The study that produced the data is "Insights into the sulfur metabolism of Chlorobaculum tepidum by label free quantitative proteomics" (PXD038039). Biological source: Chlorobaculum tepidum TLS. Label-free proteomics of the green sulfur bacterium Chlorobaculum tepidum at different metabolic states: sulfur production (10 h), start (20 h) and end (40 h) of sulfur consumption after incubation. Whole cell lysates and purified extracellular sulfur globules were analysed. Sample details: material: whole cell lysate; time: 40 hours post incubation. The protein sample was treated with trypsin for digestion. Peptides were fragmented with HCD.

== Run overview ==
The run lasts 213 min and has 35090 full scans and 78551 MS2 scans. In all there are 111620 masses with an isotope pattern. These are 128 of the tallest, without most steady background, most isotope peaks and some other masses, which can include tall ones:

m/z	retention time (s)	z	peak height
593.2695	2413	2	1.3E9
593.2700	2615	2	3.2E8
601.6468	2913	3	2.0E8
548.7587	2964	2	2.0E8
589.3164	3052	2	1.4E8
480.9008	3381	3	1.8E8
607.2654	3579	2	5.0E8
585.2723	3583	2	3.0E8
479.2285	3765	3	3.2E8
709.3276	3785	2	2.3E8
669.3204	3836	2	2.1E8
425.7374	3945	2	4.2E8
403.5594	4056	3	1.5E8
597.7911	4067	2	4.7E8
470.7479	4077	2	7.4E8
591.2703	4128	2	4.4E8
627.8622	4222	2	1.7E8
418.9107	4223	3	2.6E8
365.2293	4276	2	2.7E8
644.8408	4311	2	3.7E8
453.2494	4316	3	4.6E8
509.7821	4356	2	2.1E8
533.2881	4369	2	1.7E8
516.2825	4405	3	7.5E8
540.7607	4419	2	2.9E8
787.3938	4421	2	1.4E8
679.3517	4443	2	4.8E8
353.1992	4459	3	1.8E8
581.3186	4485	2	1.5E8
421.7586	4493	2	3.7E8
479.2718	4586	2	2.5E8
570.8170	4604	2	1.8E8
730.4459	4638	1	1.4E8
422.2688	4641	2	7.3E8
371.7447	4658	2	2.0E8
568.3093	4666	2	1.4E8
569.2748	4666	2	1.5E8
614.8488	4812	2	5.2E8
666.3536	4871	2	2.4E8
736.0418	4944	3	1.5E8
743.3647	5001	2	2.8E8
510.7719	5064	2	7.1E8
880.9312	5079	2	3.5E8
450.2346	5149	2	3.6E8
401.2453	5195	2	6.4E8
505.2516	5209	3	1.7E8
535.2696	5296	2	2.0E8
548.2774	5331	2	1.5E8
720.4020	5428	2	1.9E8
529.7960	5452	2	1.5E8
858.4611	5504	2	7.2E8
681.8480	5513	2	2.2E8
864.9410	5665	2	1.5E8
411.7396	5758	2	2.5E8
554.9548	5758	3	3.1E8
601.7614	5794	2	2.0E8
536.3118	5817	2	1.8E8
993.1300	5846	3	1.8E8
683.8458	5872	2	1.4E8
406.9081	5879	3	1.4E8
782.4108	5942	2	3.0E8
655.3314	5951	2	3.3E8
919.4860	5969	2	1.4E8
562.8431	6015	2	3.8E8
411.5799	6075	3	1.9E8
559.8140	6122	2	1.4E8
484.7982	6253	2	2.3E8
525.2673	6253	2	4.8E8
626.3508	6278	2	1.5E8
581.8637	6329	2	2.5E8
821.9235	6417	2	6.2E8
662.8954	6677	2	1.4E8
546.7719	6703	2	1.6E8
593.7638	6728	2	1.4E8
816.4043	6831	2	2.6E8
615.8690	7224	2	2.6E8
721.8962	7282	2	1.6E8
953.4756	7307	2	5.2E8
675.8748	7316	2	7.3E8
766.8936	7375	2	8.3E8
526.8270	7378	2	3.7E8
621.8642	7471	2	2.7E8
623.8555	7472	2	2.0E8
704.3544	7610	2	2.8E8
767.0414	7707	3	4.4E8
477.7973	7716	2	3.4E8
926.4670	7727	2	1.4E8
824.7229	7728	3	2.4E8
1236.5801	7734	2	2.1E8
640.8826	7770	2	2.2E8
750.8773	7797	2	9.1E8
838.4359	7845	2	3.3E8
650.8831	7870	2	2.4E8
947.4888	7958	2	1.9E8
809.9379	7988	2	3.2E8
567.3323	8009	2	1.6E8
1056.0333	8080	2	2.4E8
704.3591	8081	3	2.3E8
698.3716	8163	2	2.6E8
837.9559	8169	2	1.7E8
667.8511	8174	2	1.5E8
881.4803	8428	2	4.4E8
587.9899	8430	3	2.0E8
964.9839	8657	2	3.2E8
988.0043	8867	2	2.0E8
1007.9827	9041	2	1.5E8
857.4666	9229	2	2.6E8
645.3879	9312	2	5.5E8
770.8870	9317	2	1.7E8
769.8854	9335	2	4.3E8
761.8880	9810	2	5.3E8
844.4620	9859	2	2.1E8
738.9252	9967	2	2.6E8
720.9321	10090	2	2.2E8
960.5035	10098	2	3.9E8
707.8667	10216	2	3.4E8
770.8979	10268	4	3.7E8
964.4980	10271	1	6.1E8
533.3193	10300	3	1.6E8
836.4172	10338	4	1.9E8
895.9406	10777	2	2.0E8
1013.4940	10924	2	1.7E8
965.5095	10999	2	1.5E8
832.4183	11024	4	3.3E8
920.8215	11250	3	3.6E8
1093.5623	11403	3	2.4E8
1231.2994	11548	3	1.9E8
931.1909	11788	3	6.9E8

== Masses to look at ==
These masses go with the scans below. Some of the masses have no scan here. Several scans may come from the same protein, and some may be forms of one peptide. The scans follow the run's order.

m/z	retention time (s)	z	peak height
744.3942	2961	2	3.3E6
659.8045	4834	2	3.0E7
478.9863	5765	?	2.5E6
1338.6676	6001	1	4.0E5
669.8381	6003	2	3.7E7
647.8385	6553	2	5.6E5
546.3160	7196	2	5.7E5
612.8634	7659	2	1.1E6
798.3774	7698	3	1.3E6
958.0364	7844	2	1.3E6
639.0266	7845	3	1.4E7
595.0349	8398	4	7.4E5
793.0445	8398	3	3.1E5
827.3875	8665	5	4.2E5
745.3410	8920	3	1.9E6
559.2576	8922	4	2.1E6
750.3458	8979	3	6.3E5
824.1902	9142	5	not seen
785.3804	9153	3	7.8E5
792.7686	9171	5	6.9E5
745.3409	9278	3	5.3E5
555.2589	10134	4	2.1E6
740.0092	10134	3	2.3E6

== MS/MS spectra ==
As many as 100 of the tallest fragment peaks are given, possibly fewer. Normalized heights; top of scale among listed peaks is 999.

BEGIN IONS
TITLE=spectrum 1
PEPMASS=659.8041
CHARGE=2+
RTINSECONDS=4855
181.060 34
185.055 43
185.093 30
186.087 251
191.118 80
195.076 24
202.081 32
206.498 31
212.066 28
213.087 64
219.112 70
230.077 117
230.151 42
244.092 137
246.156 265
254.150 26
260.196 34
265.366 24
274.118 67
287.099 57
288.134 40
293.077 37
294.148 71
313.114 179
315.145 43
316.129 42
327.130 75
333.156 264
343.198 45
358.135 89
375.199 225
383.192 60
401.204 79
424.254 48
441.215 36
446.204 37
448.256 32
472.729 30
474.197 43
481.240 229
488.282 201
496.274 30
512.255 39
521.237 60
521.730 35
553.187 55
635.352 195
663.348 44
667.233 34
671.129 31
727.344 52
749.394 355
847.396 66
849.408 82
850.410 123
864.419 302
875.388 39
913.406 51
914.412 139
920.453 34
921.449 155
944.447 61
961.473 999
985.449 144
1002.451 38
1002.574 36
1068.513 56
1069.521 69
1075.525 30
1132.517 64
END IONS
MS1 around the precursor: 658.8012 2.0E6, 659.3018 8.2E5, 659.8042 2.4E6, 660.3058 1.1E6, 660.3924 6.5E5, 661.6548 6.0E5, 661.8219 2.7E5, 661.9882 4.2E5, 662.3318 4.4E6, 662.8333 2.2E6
Peak labels: 246.156 [y2+ +AR], 375.199 [y3+ +E], 488.282 [y4+ +I], 635.352 [y5+ +F], 749.394 [y6+ +N], 864.419 [y7+ +D], 961.473 [y8+ +P], 481.240 [y8++], 1075.525 [y9+ +N], 244.092 [b3+ +AGD], 358.135 [b4+ +N], 847.396 [y7-NH3+], 944.447 [y8-NH3+], 472.729 [y8-NH3++], 553.187 [b6-NH3+], 667.233 [b7-NH3+], 185.093 [internal PD-CO], 202.081 [internal DN-CO], 213.087 [internal PD], 230.077 [internal DN], 287.099 [internal GDN], 327.130 [internal DNP], 474.197 [internal PDNF]
Best candidate: AGDNPDNFIEAR
Posterior probability: 99%
Likely co-fragmented peptide: NAFAGESQAFM[Oxidation]K, charge 2, m/z 658.80; its peaks: 186.087 [b2+], 294.148 [y2+], 333.156 [b3+], 441.215 [y3+], 512.255 [y4+], 727.344 [y6+], 913.406 [y8+]

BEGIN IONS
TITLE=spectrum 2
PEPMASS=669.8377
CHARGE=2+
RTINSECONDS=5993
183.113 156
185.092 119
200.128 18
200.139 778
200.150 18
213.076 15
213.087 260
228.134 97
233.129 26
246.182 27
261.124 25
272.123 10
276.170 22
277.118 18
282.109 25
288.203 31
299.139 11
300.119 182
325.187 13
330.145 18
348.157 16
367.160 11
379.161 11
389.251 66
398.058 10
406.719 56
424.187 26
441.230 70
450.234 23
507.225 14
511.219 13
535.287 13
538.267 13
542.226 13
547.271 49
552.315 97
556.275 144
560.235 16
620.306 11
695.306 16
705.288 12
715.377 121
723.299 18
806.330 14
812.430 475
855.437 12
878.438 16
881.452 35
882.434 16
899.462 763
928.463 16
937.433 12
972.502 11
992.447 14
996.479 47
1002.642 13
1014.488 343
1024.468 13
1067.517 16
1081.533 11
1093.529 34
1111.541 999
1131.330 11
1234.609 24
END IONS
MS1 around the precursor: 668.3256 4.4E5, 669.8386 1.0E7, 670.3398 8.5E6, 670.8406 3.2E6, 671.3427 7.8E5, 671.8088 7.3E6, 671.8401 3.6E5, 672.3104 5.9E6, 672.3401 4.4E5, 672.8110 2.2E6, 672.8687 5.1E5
Peak labels: 288.203 [y2+ +IR], 389.251 [y3+ +T], 552.315 [y4+ +Y], 715.377 [y5+ +Y], 812.430 [y6+ +P], 406.719 [y6++], 899.462 [y7+ +S], 450.234 [y7++], 1014.488 [y8+ +D], 1111.541 [y9+ +P], 556.275 [y9++], 228.134 [b2+ +NL], 325.187 [b3+ +P], 535.287 [y4-NH3+], 881.452 [y7-H2O+], 882.434 [y7-NH3+], 441.230 [y7-H2O++], 996.479 [y8-H2O+], 1093.529 [y9-H2O+], 547.271 [y9-H2O++], 200.139 [a2+], 185.092 [internal SP], 213.087 [internal PD], 233.129 [internal PY-CO], 261.124 [internal PY], 282.109 [internal PDS-H2O], 300.119 [internal PDS], 330.145 [internal SPY-H2O], 348.157 [internal SPY], 424.187 [internal PYY], 511.219 [internal SPYY], 560.235 [internal PDSPY], 723.299 [internal PDSPYY]
Best candidate: NLPDSPYYTIR
Posterior probability: 99%

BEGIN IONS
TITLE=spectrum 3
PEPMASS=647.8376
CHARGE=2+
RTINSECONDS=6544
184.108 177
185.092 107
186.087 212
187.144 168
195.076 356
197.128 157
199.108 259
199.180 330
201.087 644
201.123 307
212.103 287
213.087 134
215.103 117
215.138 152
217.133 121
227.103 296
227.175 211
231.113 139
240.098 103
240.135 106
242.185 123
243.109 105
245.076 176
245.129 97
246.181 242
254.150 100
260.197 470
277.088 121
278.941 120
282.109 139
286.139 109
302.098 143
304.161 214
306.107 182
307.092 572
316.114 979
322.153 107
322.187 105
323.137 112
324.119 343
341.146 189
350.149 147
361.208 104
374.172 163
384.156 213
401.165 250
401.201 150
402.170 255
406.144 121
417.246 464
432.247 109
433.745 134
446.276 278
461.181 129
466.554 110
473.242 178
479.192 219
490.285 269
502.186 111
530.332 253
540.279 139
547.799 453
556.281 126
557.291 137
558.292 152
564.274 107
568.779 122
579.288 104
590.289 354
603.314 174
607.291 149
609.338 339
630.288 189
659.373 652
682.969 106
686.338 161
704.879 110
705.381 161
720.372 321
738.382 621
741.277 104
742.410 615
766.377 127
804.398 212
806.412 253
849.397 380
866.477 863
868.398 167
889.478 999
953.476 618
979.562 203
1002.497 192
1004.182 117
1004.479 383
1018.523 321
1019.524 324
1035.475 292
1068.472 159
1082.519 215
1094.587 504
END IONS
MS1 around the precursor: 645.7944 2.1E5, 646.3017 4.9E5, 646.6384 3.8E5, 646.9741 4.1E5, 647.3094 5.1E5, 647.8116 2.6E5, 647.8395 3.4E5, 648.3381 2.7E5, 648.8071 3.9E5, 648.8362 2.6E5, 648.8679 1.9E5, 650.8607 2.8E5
Peak labels: 260.197 [y2+ +LK], 446.276 [y3+ +W], 609.338 [y4+ +Y], 738.382 [y5+ +E], 866.477 [y6+ +K], 433.745 [y6++], 979.562 [y7+ +L], 490.285 [y7++], 1094.587 [y8+ +D], 547.799 [y8++], 201.087 [b2+ +AE], 316.114 [b3+ +D], 557.291 [b5+ +LK], 686.338 [b6+ +E], 849.397 [b7+ +Y], 1035.475 [b8+ +W], 242.185 [y2-H2O+], 720.372 [y5-H2O+], 603.314 [y9-H2O++], 461.181 [internal EYW-H2O], 479.192 [internal EYW], 607.291 [internal KEYW]
Best candidate: AEDLKEYWLK
Posterior probability: 99%

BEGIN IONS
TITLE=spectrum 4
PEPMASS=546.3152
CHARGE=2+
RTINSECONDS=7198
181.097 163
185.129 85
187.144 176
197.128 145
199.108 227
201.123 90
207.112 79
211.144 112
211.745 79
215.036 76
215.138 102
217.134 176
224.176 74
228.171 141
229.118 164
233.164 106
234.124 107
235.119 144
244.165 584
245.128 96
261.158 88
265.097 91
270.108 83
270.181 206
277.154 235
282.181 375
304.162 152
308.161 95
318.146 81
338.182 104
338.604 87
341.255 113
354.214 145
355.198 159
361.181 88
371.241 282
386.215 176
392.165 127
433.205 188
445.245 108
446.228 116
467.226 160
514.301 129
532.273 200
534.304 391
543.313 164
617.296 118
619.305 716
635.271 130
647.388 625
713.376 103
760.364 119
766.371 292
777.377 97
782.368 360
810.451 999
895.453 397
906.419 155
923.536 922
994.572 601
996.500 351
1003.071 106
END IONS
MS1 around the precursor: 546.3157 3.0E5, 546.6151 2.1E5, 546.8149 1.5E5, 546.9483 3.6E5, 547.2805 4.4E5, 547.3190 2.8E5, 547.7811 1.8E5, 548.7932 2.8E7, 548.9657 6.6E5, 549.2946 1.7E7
Peak labels: 371.241 [y3+ +PVR], 534.304 [y4+ +Y], 647.388 [y5+ +L], 810.451 [y6+ +Y], 923.536 [y7+ +L], 994.572 [y8+ +A], 282.181 [b3+ +PAL], 445.245 [b4+ +Y], 354.214 [y3-NH3+]
Best candidate: PALYLYPVR
Posterior probability: 99%

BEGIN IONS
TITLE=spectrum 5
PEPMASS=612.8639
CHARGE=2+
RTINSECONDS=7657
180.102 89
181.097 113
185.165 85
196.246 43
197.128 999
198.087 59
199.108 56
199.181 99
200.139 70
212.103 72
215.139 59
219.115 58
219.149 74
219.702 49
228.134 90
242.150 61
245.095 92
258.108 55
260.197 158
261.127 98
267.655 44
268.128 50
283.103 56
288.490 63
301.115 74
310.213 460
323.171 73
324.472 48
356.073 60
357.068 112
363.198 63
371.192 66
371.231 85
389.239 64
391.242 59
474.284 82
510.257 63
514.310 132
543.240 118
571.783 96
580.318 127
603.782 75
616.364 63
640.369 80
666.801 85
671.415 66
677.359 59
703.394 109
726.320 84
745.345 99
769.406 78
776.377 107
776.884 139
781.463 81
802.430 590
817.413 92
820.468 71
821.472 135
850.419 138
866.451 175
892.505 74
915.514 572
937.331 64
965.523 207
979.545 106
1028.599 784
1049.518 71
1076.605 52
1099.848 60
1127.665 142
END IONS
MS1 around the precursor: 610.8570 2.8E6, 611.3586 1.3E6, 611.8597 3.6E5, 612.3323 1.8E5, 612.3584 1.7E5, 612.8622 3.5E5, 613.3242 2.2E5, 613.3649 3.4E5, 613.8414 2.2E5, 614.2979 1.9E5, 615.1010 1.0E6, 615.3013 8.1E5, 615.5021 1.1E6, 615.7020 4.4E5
Peak labels: 260.197 [y2+ +IK], 389.239 [y3+ +E], 616.364 [y5+ +NI], 802.430 [y7+ +GE], 915.514 [y8+ +L], 1028.599 [y9+ +L], 1127.665 [y10+ +V], 197.128 [b2+ +PV], 310.213 [b3+ +L], 965.523 [b9+], 371.231 [y3-H2O+], 200.139 [internal NI-CO], 228.134 [internal NI], 283.103 [internal GEN-H2O], 301.115 [internal GEN]
Best candidate: PVLLGENIEIK
Posterior probability: 99%

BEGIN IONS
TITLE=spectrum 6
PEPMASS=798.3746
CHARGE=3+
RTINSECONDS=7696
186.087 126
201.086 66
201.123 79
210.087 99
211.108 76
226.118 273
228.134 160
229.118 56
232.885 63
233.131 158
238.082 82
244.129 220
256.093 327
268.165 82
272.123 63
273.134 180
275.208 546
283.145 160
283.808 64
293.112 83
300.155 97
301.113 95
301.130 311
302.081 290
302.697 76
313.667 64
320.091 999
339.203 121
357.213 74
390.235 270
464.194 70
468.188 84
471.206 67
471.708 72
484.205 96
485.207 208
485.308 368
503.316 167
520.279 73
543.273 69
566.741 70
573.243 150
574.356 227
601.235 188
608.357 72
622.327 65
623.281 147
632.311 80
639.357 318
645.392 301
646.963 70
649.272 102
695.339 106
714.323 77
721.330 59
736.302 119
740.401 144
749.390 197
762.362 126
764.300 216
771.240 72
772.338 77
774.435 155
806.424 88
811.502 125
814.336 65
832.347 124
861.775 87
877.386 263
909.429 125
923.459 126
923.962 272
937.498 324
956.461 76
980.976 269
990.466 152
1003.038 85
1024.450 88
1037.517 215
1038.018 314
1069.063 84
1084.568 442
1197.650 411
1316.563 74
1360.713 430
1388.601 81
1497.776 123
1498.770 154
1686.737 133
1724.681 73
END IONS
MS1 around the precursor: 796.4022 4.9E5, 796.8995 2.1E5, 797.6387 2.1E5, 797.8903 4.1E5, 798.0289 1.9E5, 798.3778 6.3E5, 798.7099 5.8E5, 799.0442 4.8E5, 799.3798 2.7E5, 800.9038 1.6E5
Peak labels: 275.208 [y2+ +KK], 390.235 [y3+ +D], 503.316 [y4+ +L], 574.356 [y5+ +A], 645.392 [y6+ +A], 774.435 [y7+ +E], 937.498 [y8+ +Y], 1084.568 [y9+ +F], 1197.650 [y10+ +L], 1360.713 [y11+ +Y], 1497.776 [y12+ +H], 749.390 [y12++], 923.459 [y15++ +GQY], 980.976 [y16++ +D], 1037.517 [y17++ +I], 320.091 [b3+ +DGM[Oxidation]], 485.308 [y4-H2O+], 256.093 [b3-CH4SO+], 302.081 [b3-H2O+], 484.205 [b5-CH4SO+], 832.347 [b8-CH4SO+], 186.087 [internal GQ], 201.086 [internal EA], 201.123 [internal ID-CO], 229.118 [internal ID], 244.129 [internal DK], 272.123 [internal EAA], 273.134 [internal YH-CO], 293.112 [internal YE], 300.155 [internal ALD], 301.113 [internal DGQ], 301.130 [internal YH], 357.213 [internal LDK], 464.194 [internal YHY], 923.962 [y15++ M+1], 1038.018 [y17++ M+1], 1498.770 [y12+ M+1]
Best candidate: DGM[Oxidation]IDGQYHYLFYEAALDKK
Posterior probability: 99%

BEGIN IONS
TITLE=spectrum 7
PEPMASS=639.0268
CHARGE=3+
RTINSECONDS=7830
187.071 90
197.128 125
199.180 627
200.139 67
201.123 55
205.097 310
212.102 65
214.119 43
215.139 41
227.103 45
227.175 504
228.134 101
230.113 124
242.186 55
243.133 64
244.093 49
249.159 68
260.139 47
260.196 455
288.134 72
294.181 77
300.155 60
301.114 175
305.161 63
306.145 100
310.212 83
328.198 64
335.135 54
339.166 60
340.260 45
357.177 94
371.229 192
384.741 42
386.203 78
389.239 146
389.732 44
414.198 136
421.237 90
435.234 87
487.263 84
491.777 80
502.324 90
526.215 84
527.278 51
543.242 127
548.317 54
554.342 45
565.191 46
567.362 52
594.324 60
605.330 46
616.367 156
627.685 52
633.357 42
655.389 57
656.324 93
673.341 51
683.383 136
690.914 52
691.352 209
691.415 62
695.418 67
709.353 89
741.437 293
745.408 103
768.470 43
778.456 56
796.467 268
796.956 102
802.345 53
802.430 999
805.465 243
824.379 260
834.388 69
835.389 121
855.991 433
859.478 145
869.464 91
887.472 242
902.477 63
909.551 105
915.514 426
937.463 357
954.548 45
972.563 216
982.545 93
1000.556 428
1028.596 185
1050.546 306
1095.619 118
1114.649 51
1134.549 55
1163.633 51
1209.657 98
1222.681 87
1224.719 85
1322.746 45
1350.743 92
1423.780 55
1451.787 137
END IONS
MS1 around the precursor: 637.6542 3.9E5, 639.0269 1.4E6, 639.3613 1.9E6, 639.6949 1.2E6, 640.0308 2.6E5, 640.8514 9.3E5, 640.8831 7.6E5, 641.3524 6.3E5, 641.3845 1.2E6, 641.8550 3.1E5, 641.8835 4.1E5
Compared with scan 5, the neutral mass is about 690.35 Da heavier. The peaks in common include scan 5's y2+, y3+, y5+, y7+, y8+ and y9+. Shifted by that mass: scan 5's b2+ to 887.472 (b8+ here), b3+ to 1000.556 (b9+ here).
Peak labels: 260.196 [y2+ +IK], 389.239 [y3+ +E], 502.324 [y4+ +I], 616.367 [y5+ +N], 745.408 [y6+ +E], 802.430 [y7+ +G], 915.514 [y8+ +L], 1028.596 [y9+ +L], 1224.719 [y11+ +PV], 690.914 [y12++ +R], 741.437 [y13++ +T], 805.465 [y14++ +Q], 855.991 [y15++ +T], 205.097 [b2+ +GF], 306.145 [b3+ +T], 691.352 [b6+ +QTR], 887.472 [b8+ +PV], 1000.556 [b9+ +L], 242.186 [y2-H2O+], 371.229 [y3-H2O+], 796.467 [y14-H2O++], 796.956 [y14-NH3++], 288.134 [b3-H2O+], 673.341 [b6-H2O+], 869.464 [b8-H2O+], 435.234 [b8-H2O++], 982.545 [b9-H2O+], 491.777 [b9-H2O++], 548.317 [b10-H2O++], 859.478 [a8+], 972.563 [a9+], 633.357 [prec-NH3+++], 187.071 [internal GE], 197.128 [internal PV], 200.139 [internal NI-CO], 212.102 [internal TQ-H2O], 215.139 [internal IE-CO], 228.134 [internal NI], 230.113 [internal TQ], 243.133 [internal IE], 244.093 [internal EN], 300.155 [internal LGE], 301.114 [internal GEN], 310.212 [internal PVL], 339.166 [internal ENI-H2O], 357.177 [internal ENI], 414.198 [internal LGEN], 487.263 [internal TQTR], 691.415 [y12++ M+1]
Best candidate: GFTQTRPVLLGENIEIK
Posterior probability: 99%
Likely co-fragmented peptide: LLIIDDNGYLK, charge 2, m/z 638.86; its peaks: 227.175 [b2+], 340.260 [b3+], 594.324 [y5+], 709.353 [y6+], 824.379 [y7+], 937.463 [y8+], 1050.546 [y9+], 1163.633 [y10+]

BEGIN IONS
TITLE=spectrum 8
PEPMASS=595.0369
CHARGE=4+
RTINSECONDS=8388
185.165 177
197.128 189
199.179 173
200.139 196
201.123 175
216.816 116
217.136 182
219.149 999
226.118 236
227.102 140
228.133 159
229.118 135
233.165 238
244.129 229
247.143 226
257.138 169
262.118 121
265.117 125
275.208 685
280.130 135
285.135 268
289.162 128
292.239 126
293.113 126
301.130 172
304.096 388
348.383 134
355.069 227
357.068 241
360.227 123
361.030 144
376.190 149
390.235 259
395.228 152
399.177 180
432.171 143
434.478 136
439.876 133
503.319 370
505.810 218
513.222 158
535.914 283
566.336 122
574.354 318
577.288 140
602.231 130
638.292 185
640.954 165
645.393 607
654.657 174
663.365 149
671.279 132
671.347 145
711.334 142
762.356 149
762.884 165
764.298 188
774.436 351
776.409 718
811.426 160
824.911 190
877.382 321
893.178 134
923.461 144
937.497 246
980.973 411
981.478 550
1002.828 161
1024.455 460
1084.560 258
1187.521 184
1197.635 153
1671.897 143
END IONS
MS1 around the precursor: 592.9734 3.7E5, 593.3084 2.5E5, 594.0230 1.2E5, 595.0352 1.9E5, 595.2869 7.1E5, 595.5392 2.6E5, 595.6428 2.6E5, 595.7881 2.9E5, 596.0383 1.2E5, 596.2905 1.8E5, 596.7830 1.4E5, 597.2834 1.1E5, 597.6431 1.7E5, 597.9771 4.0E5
Relative to scan 6, this peptide measures about 15.98 Da lighter. Shared peaks include that scan's y4+, y5+, y6+, y7+, y8+, y9+, y15++ and y16++.
Peak labels: 275.208 [y2+ +KK], 390.235 [y3+ +D], 503.319 [y4+ +L], 574.354 [y5+ +A], 645.393 [y6+ +A], 774.436 [y7+ +E], 937.497 [y8+ +Y], 1084.560 [y9+ +F], 923.461 [y15++], 980.973 [y16++ +D], 304.096 [b3+ +DGM], 981.478 [y16++ M+1]
Best candidate: DGMIDGQYHYLFYEAALDKK
Posterior probability: 99%

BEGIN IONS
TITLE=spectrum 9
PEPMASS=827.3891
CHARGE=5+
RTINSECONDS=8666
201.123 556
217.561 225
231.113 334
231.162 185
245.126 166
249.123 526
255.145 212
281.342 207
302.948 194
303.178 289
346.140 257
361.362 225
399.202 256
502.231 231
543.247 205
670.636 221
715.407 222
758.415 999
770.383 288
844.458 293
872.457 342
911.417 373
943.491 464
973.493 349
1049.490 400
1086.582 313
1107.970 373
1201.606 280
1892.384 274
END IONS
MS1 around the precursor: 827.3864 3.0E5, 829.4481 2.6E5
Peak labels: 758.415 [y6+], 872.457 [y7+ +N], 943.491 [y8+ +A], 770.383 [y20+++], 346.140 [b3-H2O+], 249.123 [a2+]
Best candidate: EFSVSSNM[Oxidation]WRPEELDIVYLGHQESDSHANPTEQKR isolated at M+1
Posterior probability: 45%
Lower-ranked matches: EFSVSSNM[Oxidation]WRPEELDIVYLGHQ[Deamidated]ESDSHANPTEQKR [10%]
Either deamidation, or the instrument picked a heavier isotope.

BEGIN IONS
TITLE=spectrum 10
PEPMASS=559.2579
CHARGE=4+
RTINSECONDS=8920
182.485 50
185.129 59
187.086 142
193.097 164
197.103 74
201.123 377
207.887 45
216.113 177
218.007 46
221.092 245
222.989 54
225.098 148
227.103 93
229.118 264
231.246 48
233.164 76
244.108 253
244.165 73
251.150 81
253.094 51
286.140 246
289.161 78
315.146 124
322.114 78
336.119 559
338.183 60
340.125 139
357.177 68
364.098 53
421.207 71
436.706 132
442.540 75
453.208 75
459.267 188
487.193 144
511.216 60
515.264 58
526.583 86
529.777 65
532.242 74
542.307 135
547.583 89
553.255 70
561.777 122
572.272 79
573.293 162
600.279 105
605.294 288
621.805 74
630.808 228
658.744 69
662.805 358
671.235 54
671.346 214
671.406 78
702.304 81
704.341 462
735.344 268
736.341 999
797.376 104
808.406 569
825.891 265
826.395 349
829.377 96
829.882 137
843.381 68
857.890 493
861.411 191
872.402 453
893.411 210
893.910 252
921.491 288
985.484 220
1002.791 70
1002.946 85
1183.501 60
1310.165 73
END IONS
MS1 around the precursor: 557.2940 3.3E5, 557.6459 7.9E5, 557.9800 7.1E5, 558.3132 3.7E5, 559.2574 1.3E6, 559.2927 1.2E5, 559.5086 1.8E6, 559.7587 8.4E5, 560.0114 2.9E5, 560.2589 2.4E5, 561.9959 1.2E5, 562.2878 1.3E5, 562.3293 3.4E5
Peak labels: 289.161 [y2+ +NR], 459.267 [y4+ +GL], 735.344 [y6+ +EM[Oxidation]], 872.402 [y7+ +H], 436.706 [y7++], 985.484 [y8+ +L], 561.777 [y9++ +H], 605.294 [y10++ +S], 662.805 [y11++ +D], 736.341 [y12++ +F], 829.377 [y13++ +W], 553.255 [y13+++], 857.890 [y14++ +G], 893.411 [y15++ +A], 221.092 [b2+ +YG], 336.119 [b3+ +D], 542.307 [y5-CH4SO+], 671.346 [y6-CH4SO+], 808.406 [y7-CH4SO+], 921.491 [y8-CH4SO+], 529.777 [y9-CH4SO++], 573.293 [y10-CH4SO++], 630.808 [y11-CH4SO++], 704.341 [y12-CH4SO++], 797.376 [y13-CH4SO++], 825.891 [y14-CH4SO++], 861.411 [y15-CH4SO++], 193.097 [a2+], 286.140 [internal GDL], 315.146 [internal AGW], 322.114 [internal DSH-H2O], 338.183 [internal SHL], 340.125 [internal DSH], 357.177 [internal GDLA], 453.208 [internal DSHL], 487.193 [internal FDSH], 826.395 [y14-CH4SO++ M+1], 829.882 [y13++ M+1], 893.910 [y15++ M+1]
Best candidate: YGDLAGWFDSHLHEM[Oxidation]GLNR
Posterior probability: 99%

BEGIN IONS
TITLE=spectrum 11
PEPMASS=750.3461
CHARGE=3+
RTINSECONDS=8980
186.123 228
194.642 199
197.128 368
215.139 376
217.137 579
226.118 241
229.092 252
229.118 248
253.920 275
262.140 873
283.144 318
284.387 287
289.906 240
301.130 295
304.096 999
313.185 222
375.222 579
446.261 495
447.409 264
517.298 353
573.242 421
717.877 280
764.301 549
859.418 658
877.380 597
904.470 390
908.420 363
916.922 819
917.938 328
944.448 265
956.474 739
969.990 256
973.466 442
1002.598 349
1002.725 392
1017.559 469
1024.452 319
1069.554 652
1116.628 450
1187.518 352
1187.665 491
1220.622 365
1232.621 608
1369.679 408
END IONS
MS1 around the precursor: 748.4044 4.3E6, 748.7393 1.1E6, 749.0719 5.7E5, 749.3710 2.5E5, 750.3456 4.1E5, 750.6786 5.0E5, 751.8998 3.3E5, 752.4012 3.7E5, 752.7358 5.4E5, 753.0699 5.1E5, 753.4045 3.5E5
Compared with scan 8, this peptide measures about 128.10 Da lighter. Shared peaks include that scan's b3+. Shifted by that mass: that scan's y3+ to 262.140 (y2+ here), y4+ to 375.222 (y3+ here), y5+ to 446.261 (y4+ here), y6+ to 517.298 (y5+ here), y9+ to 956.474 (y8+ here).
Peak labels: 262.140 [y2+ +DK], 375.222 [y3+ +L], 446.261 [y4+ +A], 517.298 [y5+ +A], 956.474 [y8+ +FYE], 1069.554 [y9+ +L], 1232.621 [y10+ +Y], 1369.679 [y11+ +H], 859.418 [y14++ +GQY], 916.922 [y15++ +D], 973.466 [y16++ +I], 304.096 [b3+ +DGM], 908.420 [y15-NH3++], 229.118 [internal ID], 301.130 [internal YH]
Best candidate: DGMIDGQYHYLFYEAALDK
Posterior probability: 99%

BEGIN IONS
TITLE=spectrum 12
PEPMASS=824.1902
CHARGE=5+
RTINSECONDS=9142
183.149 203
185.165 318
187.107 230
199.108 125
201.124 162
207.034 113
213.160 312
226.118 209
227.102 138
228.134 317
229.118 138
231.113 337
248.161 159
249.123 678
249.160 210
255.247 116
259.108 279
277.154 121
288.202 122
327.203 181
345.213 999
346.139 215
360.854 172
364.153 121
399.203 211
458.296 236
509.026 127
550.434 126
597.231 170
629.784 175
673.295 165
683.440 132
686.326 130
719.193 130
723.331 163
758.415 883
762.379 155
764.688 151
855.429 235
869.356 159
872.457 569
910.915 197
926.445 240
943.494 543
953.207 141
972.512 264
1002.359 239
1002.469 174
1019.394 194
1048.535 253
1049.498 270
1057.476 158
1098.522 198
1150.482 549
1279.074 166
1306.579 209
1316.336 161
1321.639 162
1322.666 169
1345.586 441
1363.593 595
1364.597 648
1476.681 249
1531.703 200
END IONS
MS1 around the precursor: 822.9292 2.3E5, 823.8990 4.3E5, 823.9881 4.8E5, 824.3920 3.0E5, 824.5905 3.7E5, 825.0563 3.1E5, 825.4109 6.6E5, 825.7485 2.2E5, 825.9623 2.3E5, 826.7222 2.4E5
Peak labels: 758.415 [y6+], 872.457 [y7+ +N], 943.494 [y8+ +A], 360.854 [y9+++ +H], 910.915 [y16++], 1098.522 [y19++ +VYL], 364.153 [b3+ +EFS], 855.429 [y7-NH3+], 259.108 [b2-H2O+], 346.139 [b3-H2O+], 249.123 [a2+]
Best candidate: EFSVSSNMWRPEELDIVYLGHQESDSHANPTEQKR isolated at M+1
Posterior probability: 60%

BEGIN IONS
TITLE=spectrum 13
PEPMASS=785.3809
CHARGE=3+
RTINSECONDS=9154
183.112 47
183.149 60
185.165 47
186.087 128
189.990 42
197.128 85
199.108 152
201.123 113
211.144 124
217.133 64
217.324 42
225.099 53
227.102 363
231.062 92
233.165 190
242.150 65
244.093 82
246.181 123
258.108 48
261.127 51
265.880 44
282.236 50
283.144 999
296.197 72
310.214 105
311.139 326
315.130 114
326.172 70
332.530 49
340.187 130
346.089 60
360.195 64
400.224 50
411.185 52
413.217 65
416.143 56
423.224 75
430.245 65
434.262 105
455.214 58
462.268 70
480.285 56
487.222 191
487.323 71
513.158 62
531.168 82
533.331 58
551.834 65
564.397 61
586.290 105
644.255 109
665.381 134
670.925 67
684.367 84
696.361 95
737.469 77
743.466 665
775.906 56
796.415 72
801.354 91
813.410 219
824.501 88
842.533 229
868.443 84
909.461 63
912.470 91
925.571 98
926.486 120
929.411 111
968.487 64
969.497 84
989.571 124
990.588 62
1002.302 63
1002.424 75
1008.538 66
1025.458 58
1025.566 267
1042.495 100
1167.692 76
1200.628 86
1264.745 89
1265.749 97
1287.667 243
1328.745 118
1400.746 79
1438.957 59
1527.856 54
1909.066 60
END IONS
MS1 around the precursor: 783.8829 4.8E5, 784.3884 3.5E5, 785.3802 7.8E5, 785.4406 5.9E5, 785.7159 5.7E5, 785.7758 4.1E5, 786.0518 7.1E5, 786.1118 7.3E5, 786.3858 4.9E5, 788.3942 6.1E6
Peak labels: 246.181 [y2+ +VK], 487.323 [y4+ +QI], 737.469 [y6+ +HI], 824.501 [y7+ +S], 1200.628 [y10+ +NDF], 1287.667 [y11+ +S], 1400.746 [y12+ +L], 311.139 [b2+ +YF], 283.144 [a2+], 346.089 [internal DDD], 416.143 [internal DDGQ]
Best candidate: YFLDDDGQLSNDFSHIQIVK
Posterior probability: 90%

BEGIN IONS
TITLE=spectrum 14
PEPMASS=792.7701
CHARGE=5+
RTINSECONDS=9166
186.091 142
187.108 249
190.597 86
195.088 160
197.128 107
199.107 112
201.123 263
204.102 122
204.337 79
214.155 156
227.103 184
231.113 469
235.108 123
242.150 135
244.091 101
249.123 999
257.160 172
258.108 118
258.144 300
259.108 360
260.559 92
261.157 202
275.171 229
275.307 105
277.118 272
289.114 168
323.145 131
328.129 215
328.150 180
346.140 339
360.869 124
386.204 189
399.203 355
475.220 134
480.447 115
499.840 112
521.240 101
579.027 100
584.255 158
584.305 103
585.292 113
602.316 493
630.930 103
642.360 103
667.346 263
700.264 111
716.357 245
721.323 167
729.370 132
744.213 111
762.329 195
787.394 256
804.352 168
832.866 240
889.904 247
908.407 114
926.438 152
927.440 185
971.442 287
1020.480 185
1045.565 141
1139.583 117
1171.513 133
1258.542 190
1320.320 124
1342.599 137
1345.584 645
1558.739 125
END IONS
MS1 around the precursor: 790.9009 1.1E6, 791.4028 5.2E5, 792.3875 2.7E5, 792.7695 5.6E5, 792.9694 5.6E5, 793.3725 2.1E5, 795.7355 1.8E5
Peak labels: 275.171 [y2+ +QK], 602.316 [y5+ +PTE], 716.357 [y6+ +N], 787.394 [y7+ +A], 804.352 [y14++], 832.866 [y15++ +G], 1020.480 [y18++ +VYL], 277.118 [b2+ +EF], 257.160 [y2-H2O+], 258.144 [y2-NH3+], 386.204 [y3-H2O+], 584.305 [y5-H2O+], 585.292 [y5-NH3+], 259.108 [b2-H2O+], 346.140 [b3-H2O+], 249.123 [a2+], 289.114 [internal SSN], 323.145 [internal GHQ], 328.150 [internal PTE], 584.255 [internal PEELD]
Best candidate: EFSVSSNMWRPEELDIVYLGHQESDSHANPTEQK
Posterior probability: 90%

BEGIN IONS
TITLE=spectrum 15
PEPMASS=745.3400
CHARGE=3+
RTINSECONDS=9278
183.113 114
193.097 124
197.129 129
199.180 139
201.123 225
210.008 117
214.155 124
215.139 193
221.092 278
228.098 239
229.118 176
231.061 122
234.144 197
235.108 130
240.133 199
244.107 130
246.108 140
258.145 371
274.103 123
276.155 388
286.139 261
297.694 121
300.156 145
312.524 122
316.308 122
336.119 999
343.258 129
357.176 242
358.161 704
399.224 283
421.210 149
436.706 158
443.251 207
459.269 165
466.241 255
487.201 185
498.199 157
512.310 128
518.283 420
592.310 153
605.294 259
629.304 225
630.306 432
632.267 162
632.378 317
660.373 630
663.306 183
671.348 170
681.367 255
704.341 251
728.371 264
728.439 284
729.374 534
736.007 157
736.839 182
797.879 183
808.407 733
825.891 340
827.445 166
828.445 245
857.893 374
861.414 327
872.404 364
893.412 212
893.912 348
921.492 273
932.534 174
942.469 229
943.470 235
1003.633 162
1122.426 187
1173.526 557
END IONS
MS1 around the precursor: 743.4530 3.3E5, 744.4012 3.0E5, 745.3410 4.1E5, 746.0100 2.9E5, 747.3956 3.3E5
Same neutral mass as scan 10, at another charge, but 6 min later. Recurring here: scan 10's b2+, b3+, y4+, y7+, y7++, y10++, y14++ and y15++.
Peak labels: 459.269 [y4+], 872.404 [y7+ +HEM[Oxidation]], 436.706 [y7++], 605.294 [y10++ +SHL], 857.893 [y14++], 893.412 [y15++ +A], 221.092 [b2+ +YG], 336.119 [b3+ +D], 671.348 [y6-CH4SO+], 808.407 [y7-CH4SO+], 921.492 [y8-CH4SO+], 825.891 [y14-CH4SO++], 861.414 [y15-CH4SO++], 193.097 [a2+], 893.912 [y15++ M+1]
Best candidate: YGDLAGWFDSHLHEM[Oxidation]GLNR
Posterior probability: 90%

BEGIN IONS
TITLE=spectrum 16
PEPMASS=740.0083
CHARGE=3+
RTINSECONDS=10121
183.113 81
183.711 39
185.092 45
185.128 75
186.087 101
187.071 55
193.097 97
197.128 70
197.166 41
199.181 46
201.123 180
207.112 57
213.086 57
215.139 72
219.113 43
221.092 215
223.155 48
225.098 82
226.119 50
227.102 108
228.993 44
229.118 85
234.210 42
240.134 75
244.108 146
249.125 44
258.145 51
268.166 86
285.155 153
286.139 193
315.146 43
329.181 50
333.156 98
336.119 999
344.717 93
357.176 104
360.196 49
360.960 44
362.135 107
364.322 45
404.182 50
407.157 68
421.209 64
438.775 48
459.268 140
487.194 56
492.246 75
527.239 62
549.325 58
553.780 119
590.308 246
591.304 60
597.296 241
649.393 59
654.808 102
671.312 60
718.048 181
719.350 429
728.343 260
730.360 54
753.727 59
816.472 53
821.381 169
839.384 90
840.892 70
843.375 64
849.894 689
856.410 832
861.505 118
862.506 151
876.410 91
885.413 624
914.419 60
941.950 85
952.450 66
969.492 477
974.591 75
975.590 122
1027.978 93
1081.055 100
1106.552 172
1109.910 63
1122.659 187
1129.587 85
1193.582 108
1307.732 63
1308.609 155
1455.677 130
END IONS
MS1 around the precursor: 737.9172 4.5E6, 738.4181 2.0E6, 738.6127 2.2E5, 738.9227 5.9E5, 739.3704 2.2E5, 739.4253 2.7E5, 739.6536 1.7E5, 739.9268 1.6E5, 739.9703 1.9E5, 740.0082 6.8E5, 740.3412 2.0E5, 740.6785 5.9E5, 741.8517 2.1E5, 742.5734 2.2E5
Relative to scan 15, the neutral mass is about 16.00 Da lighter. Shared peaks include scan 15's b2+, b3+ and y4+. Moved by the same mass, divided by the ion's charge: that scan's y7+ to 856.410, y10++ to 597.296, y14++ to 849.894, y15++ to 885.413.
Peak labels: 459.268 [y4+], 590.308 [y5+ +M], 719.350 [y6+ +E], 856.410 [y7+ +H], 969.492 [y8+ +L], 1106.552 [y9+ +H], 553.780 [y9++], 1193.582 [y10+ +S], 597.296 [y10++], 1308.609 [y11+ +D], 654.808 [y11++], 1455.677 [y12+ +F], 728.343 [y12++], 821.381 [y13++ +W], 849.894 [y14++ +G], 885.413 [y15++ +A], 941.950 [y16++ +L], 1027.978 [y18++ +GD], 221.092 [b2+ +YG], 336.119 [b3+ +D], 839.384 [y7-NH3+], 840.892 [y14-H2O++], 876.410 [y15-H2O++], 193.097 [a2+], 185.128 [internal LA], 201.123 [internal DL-CO], 225.098 [internal SH], 229.118 [internal DL], 244.108 [internal GW], 286.139 [internal GDL], 315.146 [internal AGW], 357.176 [internal GDLA], 487.194 [internal FDSH]
Best candidate: YGDLAGWFDSHLHEMGLNR
Posterior probability: 99%
Likely co-fragmented peptide: AVNAFINVVTSTLK, charge 2, m/z 738.92; its peaks: 285.155 [b3+], 549.325 [y5+], 861.505 [y8+], 974.591 [y9+]

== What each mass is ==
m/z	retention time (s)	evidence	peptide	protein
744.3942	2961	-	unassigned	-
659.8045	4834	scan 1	AGDNPDNFIEAR	Uncharacterized protein (Q8KB89)
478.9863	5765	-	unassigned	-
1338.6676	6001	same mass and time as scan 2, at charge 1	NLPDSPYYTIR	Uncharacterized protein (Q8KB89)
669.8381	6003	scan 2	NLPDSPYYTIR	Uncharacterized protein (Q8KB89)
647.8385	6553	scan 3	AEDLKEYWLK	Uncharacterized protein (Q8KB89)
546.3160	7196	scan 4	PALYLYPVR	Uncharacterized protein (Q8KB89)
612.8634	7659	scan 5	PVLLGENIEIK	Uncharacterized protein (Q8KB89)
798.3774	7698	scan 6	DGM[Oxidation]IDGQYHYLFYEAALDKK	Uncharacterized protein (Q8KB89)
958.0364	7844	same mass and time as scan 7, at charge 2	GFTQTRPVLLGENIEIK	Uncharacterized protein (Q8KB89)
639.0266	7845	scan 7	GFTQTRPVLLGENIEIK	Uncharacterized protein (Q8KB89)
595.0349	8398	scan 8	DGMIDGQYHYLFYEAALDKK	Uncharacterized protein (Q8KB89)
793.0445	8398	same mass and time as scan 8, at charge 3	DGMIDGQYHYLFYEAALDKK	Uncharacterized protein (Q8KB89)
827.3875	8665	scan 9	EFSVSSNM[Oxidation]WRPEELDIVYLGHQESDSHANPTEQKR isolated at M+1 (only a guess)	Uncharacterized protein (Q8KB89), if the peptide is right
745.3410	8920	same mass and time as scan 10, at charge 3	YGDLAGWFDSHLHEM[Oxidation]GLNR	Uncharacterized protein (Q8KB89)
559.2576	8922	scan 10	YGDLAGWFDSHLHEM[Oxidation]GLNR	Uncharacterized protein (Q8KB89)
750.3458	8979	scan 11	DGMIDGQYHYLFYEAALDK	Uncharacterized protein (Q8KB89)
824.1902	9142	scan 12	EFSVSSNMWRPEELDIVYLGHQESDSHANPTEQKR isolated at M+1 (uncertain)	Uncharacterized protein (Q8KB89), if the peptide is right
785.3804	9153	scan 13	YFLDDDGQLSNDFSHIQIVK	Uncharacterized protein (Q8KB89)
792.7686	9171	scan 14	EFSVSSNMWRPEELDIVYLGHQESDSHANPTEQK	Uncharacterized protein (Q8KB89)
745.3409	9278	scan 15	YGDLAGWFDSHLHEM[Oxidation]GLNR	Uncharacterized protein (Q8KB89)
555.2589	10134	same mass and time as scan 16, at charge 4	YGDLAGWFDSHLHEMGLNR	Uncharacterized protein (Q8KB89)
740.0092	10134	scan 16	YGDLAGWFDSHLHEMGLNR	Uncharacterized protein (Q8KB89)

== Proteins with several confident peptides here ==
- Scans 1, 2, 3, 4, 5, 6, 7, 8, 10, 11, 13, 14, 15 and 16: 11 peptides of Uncharacterized protein (CT1900, Q8KB89). These scans cover residues 70-81, 124-174, 178-197, 199-207, 239-258, 270-288 and 291-311 of its 381 residues. Scans 9 and 12 may belong here too.